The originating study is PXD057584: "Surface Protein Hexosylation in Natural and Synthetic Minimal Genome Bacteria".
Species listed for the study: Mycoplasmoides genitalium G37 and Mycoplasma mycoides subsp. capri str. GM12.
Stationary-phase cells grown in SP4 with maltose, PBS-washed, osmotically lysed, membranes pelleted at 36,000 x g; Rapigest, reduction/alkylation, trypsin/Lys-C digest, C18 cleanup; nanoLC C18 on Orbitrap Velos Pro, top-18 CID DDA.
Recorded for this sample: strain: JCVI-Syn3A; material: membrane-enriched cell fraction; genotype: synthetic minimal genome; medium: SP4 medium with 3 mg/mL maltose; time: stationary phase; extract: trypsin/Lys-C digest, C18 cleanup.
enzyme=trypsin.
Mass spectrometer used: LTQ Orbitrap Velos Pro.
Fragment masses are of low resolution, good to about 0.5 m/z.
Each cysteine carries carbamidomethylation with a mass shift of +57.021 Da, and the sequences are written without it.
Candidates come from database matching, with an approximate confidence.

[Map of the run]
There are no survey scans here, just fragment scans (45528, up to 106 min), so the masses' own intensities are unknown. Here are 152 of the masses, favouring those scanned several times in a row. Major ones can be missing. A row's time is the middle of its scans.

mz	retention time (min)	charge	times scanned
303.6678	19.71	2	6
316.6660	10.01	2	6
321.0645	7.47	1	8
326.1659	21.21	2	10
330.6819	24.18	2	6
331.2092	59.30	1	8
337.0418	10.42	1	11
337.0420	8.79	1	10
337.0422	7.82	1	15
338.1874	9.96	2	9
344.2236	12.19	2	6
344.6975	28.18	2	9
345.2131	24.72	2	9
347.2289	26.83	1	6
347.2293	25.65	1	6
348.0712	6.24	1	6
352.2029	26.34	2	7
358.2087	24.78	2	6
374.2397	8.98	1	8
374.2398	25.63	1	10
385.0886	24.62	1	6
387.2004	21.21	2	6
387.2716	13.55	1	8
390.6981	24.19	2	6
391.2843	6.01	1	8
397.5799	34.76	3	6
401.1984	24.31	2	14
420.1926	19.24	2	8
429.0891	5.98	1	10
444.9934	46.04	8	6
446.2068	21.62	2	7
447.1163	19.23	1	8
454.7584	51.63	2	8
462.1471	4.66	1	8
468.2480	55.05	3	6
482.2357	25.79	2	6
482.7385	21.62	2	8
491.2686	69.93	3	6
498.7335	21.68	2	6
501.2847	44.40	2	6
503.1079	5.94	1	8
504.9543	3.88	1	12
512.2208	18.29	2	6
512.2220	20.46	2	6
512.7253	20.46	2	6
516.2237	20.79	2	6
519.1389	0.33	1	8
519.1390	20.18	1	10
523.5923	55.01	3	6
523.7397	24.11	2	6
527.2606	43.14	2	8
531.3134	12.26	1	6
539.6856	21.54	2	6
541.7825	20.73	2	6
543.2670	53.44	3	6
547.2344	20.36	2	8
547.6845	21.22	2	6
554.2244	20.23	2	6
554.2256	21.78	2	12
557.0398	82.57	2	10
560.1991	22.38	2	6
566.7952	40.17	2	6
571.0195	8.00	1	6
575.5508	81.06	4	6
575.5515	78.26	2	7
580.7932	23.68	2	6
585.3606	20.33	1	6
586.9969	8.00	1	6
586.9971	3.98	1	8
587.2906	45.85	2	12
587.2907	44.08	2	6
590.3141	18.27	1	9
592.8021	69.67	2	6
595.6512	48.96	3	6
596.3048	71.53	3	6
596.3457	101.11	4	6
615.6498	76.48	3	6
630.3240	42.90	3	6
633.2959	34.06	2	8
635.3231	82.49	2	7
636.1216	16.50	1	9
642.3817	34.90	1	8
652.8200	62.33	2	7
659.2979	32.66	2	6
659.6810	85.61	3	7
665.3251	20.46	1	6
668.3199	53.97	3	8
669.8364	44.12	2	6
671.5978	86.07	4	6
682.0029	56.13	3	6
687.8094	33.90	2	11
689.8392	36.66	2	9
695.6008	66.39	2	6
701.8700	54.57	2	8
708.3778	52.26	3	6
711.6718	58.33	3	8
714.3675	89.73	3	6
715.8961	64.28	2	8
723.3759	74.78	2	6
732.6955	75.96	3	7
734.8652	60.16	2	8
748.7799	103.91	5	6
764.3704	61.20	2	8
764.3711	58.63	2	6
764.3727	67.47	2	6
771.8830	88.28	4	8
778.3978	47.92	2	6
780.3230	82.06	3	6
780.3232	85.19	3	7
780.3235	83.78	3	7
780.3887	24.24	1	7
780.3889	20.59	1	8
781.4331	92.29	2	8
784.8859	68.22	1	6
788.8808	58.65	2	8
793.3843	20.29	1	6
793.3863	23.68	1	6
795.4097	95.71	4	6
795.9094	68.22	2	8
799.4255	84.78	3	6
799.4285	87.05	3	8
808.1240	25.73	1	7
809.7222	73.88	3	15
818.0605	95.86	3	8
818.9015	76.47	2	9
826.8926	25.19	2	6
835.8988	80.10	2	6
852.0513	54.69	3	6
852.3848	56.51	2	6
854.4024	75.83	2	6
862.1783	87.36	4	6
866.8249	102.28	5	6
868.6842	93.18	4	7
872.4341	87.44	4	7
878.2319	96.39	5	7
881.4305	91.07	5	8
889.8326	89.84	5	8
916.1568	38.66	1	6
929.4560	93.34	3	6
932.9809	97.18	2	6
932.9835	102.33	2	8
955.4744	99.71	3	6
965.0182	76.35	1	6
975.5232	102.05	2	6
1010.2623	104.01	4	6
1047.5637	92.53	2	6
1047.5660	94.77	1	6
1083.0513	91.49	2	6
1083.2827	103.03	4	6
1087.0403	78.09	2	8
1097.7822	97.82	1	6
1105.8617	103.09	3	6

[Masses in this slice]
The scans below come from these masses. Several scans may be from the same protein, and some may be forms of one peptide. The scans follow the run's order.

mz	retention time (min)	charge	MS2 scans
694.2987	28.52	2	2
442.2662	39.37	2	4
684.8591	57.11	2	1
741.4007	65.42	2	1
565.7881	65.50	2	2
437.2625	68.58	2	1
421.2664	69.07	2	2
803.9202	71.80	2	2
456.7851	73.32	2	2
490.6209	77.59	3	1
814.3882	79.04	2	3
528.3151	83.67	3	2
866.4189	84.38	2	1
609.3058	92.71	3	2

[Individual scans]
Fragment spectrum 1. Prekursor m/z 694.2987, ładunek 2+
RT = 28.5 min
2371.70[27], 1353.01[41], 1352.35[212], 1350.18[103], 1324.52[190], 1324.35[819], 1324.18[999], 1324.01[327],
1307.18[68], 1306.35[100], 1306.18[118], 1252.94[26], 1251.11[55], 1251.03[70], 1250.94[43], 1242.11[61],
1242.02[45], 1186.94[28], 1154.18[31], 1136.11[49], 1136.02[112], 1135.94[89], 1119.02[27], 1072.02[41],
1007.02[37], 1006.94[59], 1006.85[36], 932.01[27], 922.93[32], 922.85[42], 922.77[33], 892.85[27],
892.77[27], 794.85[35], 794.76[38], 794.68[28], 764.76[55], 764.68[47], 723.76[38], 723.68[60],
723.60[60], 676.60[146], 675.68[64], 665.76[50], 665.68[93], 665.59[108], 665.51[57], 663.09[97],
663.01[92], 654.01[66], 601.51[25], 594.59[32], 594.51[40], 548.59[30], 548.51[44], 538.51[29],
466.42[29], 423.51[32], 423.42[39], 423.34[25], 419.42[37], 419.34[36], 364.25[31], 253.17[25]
Peptide matches: unknown

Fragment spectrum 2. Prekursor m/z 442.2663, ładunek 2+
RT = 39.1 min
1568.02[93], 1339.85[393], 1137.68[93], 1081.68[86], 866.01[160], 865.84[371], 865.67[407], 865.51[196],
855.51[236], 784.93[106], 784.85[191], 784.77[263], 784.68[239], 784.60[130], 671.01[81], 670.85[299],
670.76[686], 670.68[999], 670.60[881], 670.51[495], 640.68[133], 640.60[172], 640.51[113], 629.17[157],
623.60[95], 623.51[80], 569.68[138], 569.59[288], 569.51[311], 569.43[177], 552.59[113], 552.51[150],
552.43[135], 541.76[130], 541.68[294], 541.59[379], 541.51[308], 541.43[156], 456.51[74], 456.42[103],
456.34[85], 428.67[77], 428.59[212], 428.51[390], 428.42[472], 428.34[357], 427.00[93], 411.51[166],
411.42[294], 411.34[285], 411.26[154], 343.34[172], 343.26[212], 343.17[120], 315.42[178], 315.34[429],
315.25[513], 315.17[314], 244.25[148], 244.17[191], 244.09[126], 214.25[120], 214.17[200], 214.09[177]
Peptide matches:
1. LNIDIAPK | 85%
Annotated peaks: y2+ (244.17), y3+ (315.25), y4-NH3+ (411.42), y4+ (428.42), b4+ (456.42), a5+ (541.43), b5-NH3+ (552.51), b5+ (569.51), b6-NH3+ (623.60), b6+ (640.60)

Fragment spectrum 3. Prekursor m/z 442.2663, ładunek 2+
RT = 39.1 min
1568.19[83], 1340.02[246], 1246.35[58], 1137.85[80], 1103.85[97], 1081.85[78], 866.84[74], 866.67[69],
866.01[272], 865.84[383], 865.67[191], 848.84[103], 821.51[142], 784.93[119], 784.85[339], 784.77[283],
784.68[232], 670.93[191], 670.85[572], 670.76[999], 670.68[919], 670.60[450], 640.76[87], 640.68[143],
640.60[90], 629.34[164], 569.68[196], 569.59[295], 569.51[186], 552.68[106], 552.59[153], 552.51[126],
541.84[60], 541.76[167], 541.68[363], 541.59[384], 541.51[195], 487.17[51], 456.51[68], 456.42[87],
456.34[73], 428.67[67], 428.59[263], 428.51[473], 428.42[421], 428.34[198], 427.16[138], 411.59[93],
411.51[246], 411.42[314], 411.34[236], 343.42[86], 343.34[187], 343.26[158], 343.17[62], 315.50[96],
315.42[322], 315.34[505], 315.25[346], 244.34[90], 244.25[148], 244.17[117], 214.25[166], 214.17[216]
Same precursor as scan 2 and at about the same time. Recurring here: that scan's b4+, b5+, b6+, y2+, y3+ and y4+.
Peptide matches:
1. LNIDIAPK | 80%
Annotated peaks: y2+ (244.25), y3+ (315.34), y4-NH3+ (411.51), y4+ (428.51), b4+ (456.42), a5+ (541.51), b5-NH3+ (552.59), b5+ (569.59), b6+ (640.68)

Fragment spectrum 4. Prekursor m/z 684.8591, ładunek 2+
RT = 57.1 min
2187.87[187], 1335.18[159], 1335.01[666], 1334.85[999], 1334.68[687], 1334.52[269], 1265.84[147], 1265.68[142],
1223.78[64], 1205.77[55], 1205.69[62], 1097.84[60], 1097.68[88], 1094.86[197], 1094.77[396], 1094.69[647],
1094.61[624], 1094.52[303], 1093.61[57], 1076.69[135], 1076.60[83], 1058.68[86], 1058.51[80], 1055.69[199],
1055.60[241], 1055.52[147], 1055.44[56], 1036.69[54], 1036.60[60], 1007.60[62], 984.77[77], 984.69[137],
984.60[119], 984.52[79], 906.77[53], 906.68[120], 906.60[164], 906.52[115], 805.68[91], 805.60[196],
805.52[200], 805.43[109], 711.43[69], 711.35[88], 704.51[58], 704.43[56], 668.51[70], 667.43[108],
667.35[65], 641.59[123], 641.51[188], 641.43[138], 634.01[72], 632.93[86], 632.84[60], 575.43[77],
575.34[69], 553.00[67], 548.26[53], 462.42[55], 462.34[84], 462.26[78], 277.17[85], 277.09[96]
Peptide matches:
1. GDVIDNNPNLGIK | 60%
Annotated peaks: y6+ (641.51), b7-NH3+ (711.35), y9+ (984.69), y10+ (1097.68), b12-NH3+ (1205.69)

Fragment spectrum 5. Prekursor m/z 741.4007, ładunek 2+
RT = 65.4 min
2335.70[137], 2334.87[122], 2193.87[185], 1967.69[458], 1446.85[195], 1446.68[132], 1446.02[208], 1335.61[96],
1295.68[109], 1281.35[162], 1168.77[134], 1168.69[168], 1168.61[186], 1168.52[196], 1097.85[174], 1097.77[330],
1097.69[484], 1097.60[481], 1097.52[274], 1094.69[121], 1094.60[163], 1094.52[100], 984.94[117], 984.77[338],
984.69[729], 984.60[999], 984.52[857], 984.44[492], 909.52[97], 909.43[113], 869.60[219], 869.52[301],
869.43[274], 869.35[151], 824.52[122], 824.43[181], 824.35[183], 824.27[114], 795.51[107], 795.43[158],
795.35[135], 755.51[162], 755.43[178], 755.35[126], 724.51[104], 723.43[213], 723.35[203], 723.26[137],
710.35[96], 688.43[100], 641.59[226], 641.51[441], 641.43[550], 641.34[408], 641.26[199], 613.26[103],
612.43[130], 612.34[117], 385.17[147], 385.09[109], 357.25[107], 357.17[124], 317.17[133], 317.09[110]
Peptide matches:
1. IGDVIDNNPNLGIK | 99%
Annotated peaks: y3+ (317.17), a4+ (357.17), b4+ (385.17), y6+ (641.43), b7-NH3+ (710.35), y7+ (755.43), b8-NH3+ (824.35), y8+ (869.52), y9+ (984.60), y10+ (1097.69), b13+ (1335.61)

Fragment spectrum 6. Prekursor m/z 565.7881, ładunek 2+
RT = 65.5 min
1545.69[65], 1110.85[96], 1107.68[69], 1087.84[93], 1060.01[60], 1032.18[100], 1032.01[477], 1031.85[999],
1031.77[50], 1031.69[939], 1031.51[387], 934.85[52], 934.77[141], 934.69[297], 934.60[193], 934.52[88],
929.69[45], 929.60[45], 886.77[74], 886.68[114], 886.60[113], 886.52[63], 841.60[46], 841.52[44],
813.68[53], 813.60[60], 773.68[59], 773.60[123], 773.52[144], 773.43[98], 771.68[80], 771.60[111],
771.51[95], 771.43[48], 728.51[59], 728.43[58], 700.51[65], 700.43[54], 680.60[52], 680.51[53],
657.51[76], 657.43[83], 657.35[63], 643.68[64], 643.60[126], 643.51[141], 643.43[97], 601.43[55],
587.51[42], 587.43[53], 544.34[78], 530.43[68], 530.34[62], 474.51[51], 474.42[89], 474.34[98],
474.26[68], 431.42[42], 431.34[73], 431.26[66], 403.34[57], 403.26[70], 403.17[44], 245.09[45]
Peptide matches:
1. DEIDALALDR | 80%
Annotated peaks: b2+ (245.09), y3+ (403.26), y4+ (474.34), b5+ (544.34), y5+ (587.43), b6+ (657.43), a7+ (700.51), b7+ (728.51), y7+ (773.52), a8+ (813.60), b8+ (841.60), y8+ (886.68)

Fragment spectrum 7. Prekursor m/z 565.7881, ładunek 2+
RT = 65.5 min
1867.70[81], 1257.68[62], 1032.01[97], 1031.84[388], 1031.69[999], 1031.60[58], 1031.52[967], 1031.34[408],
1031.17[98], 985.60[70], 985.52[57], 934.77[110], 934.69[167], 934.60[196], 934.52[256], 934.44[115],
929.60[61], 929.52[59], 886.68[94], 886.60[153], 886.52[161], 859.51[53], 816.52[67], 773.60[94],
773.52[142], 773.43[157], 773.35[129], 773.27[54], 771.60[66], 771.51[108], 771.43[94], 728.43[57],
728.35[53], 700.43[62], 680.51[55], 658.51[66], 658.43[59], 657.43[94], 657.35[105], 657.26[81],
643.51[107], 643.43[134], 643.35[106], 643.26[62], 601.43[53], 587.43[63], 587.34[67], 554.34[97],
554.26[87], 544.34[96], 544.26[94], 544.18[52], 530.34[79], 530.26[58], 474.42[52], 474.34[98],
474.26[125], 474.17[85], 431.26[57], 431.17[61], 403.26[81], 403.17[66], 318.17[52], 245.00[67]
Peptide matches:
1. DEIDALALDR | 90%
Annotated peaks: b2+ (245.00), y3+ (403.26), y4+ (474.26), b5+ (544.34), y5+ (587.34), b6+ (657.35), a7+ (700.43), b7+ (728.43), y7+ (773.43), y8+ (886.52)

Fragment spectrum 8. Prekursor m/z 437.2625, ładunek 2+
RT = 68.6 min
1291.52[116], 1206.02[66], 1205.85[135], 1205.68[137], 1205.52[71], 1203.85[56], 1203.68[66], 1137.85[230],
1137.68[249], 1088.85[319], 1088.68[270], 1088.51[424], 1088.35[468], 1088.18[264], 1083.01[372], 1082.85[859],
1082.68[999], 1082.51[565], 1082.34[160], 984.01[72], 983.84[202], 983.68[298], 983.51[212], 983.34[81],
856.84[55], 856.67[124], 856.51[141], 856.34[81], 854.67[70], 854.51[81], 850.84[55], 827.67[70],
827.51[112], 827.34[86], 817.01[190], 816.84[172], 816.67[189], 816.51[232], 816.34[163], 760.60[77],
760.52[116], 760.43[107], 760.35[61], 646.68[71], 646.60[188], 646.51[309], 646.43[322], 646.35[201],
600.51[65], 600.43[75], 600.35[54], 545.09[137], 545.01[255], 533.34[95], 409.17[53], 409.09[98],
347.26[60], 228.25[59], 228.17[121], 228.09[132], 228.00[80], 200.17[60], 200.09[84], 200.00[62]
Peptide matches:
1. INLWISK | 65%
Annotated peaks: a2+ (200.09), b2+ (228.09), y3+ (347.26), y4+ (533.34), y5+ (646.43), y6+ (760.52)

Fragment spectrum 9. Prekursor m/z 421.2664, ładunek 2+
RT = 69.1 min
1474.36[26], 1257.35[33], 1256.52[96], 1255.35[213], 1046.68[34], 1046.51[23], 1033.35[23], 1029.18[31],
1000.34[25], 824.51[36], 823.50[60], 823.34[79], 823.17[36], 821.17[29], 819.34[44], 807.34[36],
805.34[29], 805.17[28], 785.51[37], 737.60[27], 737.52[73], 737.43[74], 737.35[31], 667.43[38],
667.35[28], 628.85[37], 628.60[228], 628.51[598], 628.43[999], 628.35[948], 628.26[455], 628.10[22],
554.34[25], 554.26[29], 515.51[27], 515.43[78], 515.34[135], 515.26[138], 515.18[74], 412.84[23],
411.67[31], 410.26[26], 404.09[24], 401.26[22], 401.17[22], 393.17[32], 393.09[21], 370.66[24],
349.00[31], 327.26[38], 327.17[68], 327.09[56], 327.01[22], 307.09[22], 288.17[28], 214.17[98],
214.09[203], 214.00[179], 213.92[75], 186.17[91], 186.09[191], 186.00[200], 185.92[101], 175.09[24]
Peptide matches:
1. NVINLIR | 95%
Annotated peaks: y1+ (175.09), a2+ (186.00), b2+ (214.09), y2+ (288.17), b3+ (327.17), y3+ (401.26), y4+ (515.26), b5+ (554.26), y5+ (628.43), b6+ (667.43)

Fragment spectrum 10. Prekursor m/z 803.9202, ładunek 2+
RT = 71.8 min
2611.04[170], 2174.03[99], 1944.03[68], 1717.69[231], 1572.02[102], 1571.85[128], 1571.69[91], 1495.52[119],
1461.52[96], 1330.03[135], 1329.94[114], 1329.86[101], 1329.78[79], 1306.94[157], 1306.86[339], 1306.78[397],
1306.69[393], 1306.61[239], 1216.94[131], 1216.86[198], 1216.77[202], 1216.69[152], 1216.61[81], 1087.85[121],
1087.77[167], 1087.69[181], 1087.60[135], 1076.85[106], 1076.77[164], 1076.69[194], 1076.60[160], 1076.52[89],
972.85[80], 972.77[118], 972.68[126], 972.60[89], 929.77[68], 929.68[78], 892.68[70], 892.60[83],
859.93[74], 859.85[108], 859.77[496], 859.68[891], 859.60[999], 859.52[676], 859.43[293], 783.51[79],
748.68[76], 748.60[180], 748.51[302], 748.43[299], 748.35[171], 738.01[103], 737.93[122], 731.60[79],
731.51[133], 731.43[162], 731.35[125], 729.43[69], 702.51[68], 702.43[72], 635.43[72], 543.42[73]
Peptide matches:
1. YNIEDIPVQSTISK | 90%
Annotated peaks: b5+ (635.43), b6-NH3+ (731.43), b6+ (748.51), y8+ (859.60), y9+ (972.68), y10+ (1087.69), y11+ (1216.77), y12+ (1330.03)

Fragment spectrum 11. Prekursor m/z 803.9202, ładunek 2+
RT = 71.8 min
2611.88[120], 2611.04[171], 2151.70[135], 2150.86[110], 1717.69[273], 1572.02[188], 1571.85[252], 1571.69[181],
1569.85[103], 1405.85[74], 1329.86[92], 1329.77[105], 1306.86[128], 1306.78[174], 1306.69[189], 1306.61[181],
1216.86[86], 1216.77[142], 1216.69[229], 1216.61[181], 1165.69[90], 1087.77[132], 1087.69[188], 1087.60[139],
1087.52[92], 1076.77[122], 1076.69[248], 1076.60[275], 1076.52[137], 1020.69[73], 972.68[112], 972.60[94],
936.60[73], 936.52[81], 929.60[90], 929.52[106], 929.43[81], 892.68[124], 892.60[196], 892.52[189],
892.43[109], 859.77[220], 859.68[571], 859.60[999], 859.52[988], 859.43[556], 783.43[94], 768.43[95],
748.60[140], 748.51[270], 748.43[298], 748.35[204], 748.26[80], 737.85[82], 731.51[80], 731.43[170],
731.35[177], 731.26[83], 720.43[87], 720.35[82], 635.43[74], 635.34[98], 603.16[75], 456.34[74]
Same precursor as scan 10 and at about the same time. Shared peaks include that scan's b5+, b6+, y8+, y9+, y10+, y11+ and y12+.
Peptide matches:
1. YNIEDIPVQSTISK | 90%
Annotated peaks: b5+ (635.34), a6+ (720.43), b6-NH3+ (731.35), b6+ (748.43), y8+ (859.60), y9+ (972.68), y10+ (1087.69), y11+ (1216.69), y12+ (1329.77)

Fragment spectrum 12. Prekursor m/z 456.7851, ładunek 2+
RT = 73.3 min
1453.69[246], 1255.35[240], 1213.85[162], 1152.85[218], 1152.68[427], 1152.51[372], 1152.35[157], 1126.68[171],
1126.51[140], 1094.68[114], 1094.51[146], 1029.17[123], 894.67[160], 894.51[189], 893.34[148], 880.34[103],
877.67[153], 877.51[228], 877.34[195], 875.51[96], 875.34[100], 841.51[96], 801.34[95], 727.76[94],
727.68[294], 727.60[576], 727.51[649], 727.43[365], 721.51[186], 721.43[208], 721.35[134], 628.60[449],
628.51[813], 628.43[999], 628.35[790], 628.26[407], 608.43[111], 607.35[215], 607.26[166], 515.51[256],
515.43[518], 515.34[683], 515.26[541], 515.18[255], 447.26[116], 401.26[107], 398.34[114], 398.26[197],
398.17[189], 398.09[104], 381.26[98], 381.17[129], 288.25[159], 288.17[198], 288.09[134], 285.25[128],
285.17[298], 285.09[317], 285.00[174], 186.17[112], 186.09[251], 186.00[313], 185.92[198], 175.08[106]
Relative to scan 9, the neutral mass is about 71.04 Da heavier. Recurring here: scan 9's y1+, y2+, y3+, y4+ and y5+. Moved by the same mass: that scan's b2+ to 285.09 (b3+ here), b3+ to 398.26 (b4+ here).
Peptide matches:
1. ANVINLIR | 99%
Annotated peaks: y1+ (175.08), b2+ (186.00), b3+ (285.09), y2+ (288.17), b4-NH3+ (381.17), b4+ (398.26), y3+ (401.26), y4+ (515.34), b6-H2O+ (607.35), b6-H2O+ M+1 (608.43), y5+ (628.43), b7-NH3+ (721.43), y6+ (727.51), y7+ (841.51)

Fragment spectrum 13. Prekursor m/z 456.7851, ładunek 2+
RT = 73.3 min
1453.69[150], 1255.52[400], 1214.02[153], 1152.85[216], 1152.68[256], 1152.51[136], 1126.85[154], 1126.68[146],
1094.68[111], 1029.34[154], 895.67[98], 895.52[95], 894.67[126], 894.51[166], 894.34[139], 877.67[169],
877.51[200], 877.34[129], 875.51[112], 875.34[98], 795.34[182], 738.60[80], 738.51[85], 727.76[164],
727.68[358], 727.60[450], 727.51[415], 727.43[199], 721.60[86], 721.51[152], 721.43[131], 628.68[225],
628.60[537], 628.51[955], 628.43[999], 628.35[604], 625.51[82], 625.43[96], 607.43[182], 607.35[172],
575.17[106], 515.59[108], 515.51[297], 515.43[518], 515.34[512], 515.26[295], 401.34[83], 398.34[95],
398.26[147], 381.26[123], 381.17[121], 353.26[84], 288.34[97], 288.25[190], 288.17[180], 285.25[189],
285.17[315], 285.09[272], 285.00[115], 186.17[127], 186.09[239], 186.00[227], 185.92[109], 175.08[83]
The same precursor as scan 12 and at about the same time. The peaks in common include scan 12's b3+, b4+, y1+, y2+, y3+, y4+, y5+ and y6+.
Peptide matches:
1. ANVINLIR | 99%
Annotated peaks: y1+ (175.08), b2+ (186.09), b3+ (285.17), y2+ (288.25), b4-NH3+ (381.26), b4+ (398.26), y3+ (401.34), y4+ (515.43), b6-H2O+ (607.43), b6+ (625.43), y5+ (628.43), b7-NH3+ (721.51), y6+ (727.60), b7+ (738.51)

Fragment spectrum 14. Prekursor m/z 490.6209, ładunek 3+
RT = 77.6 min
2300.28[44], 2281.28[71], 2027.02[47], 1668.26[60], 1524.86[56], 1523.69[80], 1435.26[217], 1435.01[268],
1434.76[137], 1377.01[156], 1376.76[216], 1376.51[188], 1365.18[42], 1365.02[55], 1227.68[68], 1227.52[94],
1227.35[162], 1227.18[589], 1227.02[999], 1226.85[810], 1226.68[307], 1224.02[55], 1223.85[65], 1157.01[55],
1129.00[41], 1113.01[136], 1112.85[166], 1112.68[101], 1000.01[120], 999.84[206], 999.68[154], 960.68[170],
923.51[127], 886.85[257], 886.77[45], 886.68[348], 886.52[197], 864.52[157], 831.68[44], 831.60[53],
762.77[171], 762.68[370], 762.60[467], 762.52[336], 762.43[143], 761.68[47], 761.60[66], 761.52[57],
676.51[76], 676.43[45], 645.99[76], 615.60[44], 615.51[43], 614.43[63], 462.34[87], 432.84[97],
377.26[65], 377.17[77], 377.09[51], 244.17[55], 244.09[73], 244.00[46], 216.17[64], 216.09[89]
Peptide matches:
1. DQNLIPIYIRPK | 50%
Annotated peaks: a2+ (216.09), y5+ (676.51), y7+ (886.68), y8+ (999.84), y9+ (1112.85), b10+ or y10+ (1226.68)

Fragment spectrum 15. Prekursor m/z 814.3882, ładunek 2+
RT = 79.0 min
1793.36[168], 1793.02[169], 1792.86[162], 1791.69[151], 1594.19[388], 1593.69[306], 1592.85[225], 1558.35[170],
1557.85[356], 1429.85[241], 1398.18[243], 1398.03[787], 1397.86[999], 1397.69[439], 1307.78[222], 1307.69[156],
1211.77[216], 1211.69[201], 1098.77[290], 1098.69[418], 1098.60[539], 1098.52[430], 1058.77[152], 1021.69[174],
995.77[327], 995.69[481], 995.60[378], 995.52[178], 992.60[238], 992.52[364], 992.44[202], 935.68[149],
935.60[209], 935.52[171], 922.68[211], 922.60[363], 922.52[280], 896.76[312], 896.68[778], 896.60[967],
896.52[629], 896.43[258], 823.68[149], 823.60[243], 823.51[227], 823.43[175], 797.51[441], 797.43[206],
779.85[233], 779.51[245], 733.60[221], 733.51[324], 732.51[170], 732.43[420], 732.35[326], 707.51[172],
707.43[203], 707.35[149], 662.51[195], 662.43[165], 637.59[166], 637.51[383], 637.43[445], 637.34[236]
Peptide matches:
1. SDDDSLVYADLISSK | 60%
Annotated peaks: y6+ (662.51), b7+ (732.43), y7+ (733.51), y8+ (896.60), y9+ (995.69), b12+ (1307.78)

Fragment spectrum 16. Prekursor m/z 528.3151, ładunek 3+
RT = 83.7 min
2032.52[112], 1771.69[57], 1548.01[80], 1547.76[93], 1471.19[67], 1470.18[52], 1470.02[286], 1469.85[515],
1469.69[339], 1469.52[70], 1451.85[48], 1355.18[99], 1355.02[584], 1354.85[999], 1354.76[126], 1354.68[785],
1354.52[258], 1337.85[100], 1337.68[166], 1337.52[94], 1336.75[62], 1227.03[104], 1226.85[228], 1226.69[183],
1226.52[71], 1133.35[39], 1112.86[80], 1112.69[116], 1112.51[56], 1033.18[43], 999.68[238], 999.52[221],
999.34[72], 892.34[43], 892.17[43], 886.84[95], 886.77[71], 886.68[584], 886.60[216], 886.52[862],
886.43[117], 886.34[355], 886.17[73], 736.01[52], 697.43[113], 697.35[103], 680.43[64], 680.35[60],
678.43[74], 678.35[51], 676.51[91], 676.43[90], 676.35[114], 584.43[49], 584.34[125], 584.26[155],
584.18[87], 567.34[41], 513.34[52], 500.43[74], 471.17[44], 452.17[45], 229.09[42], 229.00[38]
Peptide matches:
1. LDQNLIPIYIRPK | 99%
Annotated peaks: b2+ (229.09), b4+ (471.17), y8++ (500.43), y4+ (513.34), b5-NH3+ (567.34), b5+ (584.26), y5+ (676.35), y11++ (678.35), b6-NH3+ (680.43), b6+ (697.43), y7+ (886.52), y8+ (999.68), y9+ (1112.69), y10+ (1226.85), y11-NH3+ (1337.68), y11+ (1354.85), y12-H2O+ (1451.85), y12+ (1469.85)

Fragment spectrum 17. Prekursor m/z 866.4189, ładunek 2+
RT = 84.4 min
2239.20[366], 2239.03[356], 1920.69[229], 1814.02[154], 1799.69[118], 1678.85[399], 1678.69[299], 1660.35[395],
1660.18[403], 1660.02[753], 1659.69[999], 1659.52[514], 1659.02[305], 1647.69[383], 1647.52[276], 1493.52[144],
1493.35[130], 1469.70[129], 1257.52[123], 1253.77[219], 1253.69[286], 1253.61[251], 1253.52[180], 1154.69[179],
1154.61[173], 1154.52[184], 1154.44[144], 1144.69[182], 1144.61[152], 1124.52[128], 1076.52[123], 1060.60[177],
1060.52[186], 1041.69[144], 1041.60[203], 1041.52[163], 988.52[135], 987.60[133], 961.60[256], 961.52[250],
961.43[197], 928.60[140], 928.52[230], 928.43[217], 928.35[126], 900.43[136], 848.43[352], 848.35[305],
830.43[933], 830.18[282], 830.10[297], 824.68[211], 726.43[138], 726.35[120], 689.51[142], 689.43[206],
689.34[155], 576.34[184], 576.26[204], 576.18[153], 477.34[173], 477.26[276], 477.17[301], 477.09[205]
Peptide matches:
1. SQVEDLVEDLDVDQK | 60%
Annotated peaks: b8+ (900.43), y8+ (961.60), y9+ (1060.52)

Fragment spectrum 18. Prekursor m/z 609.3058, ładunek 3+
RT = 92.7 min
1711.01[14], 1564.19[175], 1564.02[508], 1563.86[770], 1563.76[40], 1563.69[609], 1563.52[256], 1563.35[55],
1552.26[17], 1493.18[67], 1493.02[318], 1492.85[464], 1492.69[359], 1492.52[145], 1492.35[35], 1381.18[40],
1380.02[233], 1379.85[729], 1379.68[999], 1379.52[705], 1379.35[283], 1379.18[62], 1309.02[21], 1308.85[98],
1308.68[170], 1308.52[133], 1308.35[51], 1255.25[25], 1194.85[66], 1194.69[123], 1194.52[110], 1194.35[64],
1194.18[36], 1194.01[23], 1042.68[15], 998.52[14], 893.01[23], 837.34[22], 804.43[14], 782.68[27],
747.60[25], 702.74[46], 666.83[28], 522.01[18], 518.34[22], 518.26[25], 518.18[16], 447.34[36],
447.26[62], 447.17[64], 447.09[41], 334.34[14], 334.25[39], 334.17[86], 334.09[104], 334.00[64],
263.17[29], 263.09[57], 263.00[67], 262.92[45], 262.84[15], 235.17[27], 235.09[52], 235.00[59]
Peptide matches:
1. DFAIANPNFHYTFLR | 90%
Annotated peaks: a2+ (235.00), b2+ (263.00), b3+ (334.09), b4+ (447.17), b5+ (518.26), y13++ (782.68), y9+ (1194.69), y10+ (1308.68), y11+ (1379.68), y12+ (1492.85), y13+ (1563.86), y14+ (1711.01)

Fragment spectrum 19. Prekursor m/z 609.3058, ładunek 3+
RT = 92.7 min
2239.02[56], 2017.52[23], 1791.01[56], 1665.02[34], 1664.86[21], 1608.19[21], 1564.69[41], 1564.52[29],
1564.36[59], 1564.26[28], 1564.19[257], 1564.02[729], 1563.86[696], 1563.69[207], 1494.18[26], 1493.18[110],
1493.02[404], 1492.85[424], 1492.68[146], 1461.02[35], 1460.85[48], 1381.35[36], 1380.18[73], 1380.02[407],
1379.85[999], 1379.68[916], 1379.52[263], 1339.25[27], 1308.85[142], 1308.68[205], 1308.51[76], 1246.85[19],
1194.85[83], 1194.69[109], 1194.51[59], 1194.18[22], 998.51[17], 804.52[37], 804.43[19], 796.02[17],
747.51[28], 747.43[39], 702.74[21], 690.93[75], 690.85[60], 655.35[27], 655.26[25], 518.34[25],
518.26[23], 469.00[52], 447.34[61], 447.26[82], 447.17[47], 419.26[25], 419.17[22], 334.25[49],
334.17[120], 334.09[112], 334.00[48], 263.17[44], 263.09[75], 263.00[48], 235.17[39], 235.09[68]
The same precursor as scan 18 and at about the same time. The peaks in common include scan 18's b3+, b4+, b5+, y9+, y10+, y11+, y12+ and y13+.
Peptide matches:
1. DFAIANPNFHYTFLR | 90%
Annotated peaks: a2+ (235.09), b2+ (263.09), b3+ (334.17), b4+ (447.26), b5+ (518.26), y10++ (655.26), y9+ (1194.69), y10+ (1308.68), y11+ (1379.85), y12+ (1492.85), y13+ (1564.02)

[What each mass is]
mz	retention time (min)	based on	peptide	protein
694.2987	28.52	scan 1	unknown	-
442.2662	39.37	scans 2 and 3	LNIDIAPK	UDP-glucose 4-epimerase (A0A7U5AZI1)
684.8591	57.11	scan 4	GDVIDNNPNLGIK (uncertain)	parC, if the peptide is right
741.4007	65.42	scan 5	IGDVIDNNPNLGIK	parC
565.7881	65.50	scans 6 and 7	DEIDALALDR	ATPase associated with various cellular activities family protein (A0AAE2EIP9)
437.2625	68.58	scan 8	INLWISK (uncertain)	parC, if the peptide is right
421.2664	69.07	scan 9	NVINLIR	ATPase associated with various cellular activities family protein (A0AAE2EIP9)
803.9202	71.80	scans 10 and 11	YNIEDIPVQSTISK	parC
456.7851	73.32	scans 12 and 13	ANVINLIR	ATPase associated with various cellular activities family protein (A0AAE2EIP9)
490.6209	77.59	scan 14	DQNLIPIYIRPK (uncertain)	parC, if the peptide is right
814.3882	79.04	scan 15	SDDDSLVYADLISSK (uncertain)	parC, if the peptide is right
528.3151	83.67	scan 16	LDQNLIPIYIRPK	parC
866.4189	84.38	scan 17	SQVEDLVEDLDVDQK (uncertain)	parC, if the peptide is right
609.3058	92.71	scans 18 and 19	DFAIANPNFHYTFLR	UDP-glucose 4-epimerase (A0A7U5AZI1)

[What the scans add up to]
- Scans 2, 18 and 19: 2 peptides of UDP-glucose 4-epimerase (TS59_1066, A0A7U5AZI1, Mycoplasma mycoides). These scans cover residues 157-171 and 281-288 of its 334 residues. Scan 3 may belong here too.
- Scans 5, 10, 11 and 16: 3 peptides of DNA topoisomerase 4 subunit A (parC, A0AAE2EHM5, Mycoplasma mycoides). These scans cover residues 270-283, 665-678 and 714-726 of its 898 residues. Scans 4, 8, 14, 15 and 17 may belong here too.
- Scans 7, 9, 12 and 13: 3 peptides of ATPase associated with various cellular activities family protein (TS59_1154, A0AAE2EIP9, Mycoplasma mycoides). These scans cover residues 4-11 and 168-177 of its 349 residues. Scan 6 may belong here too.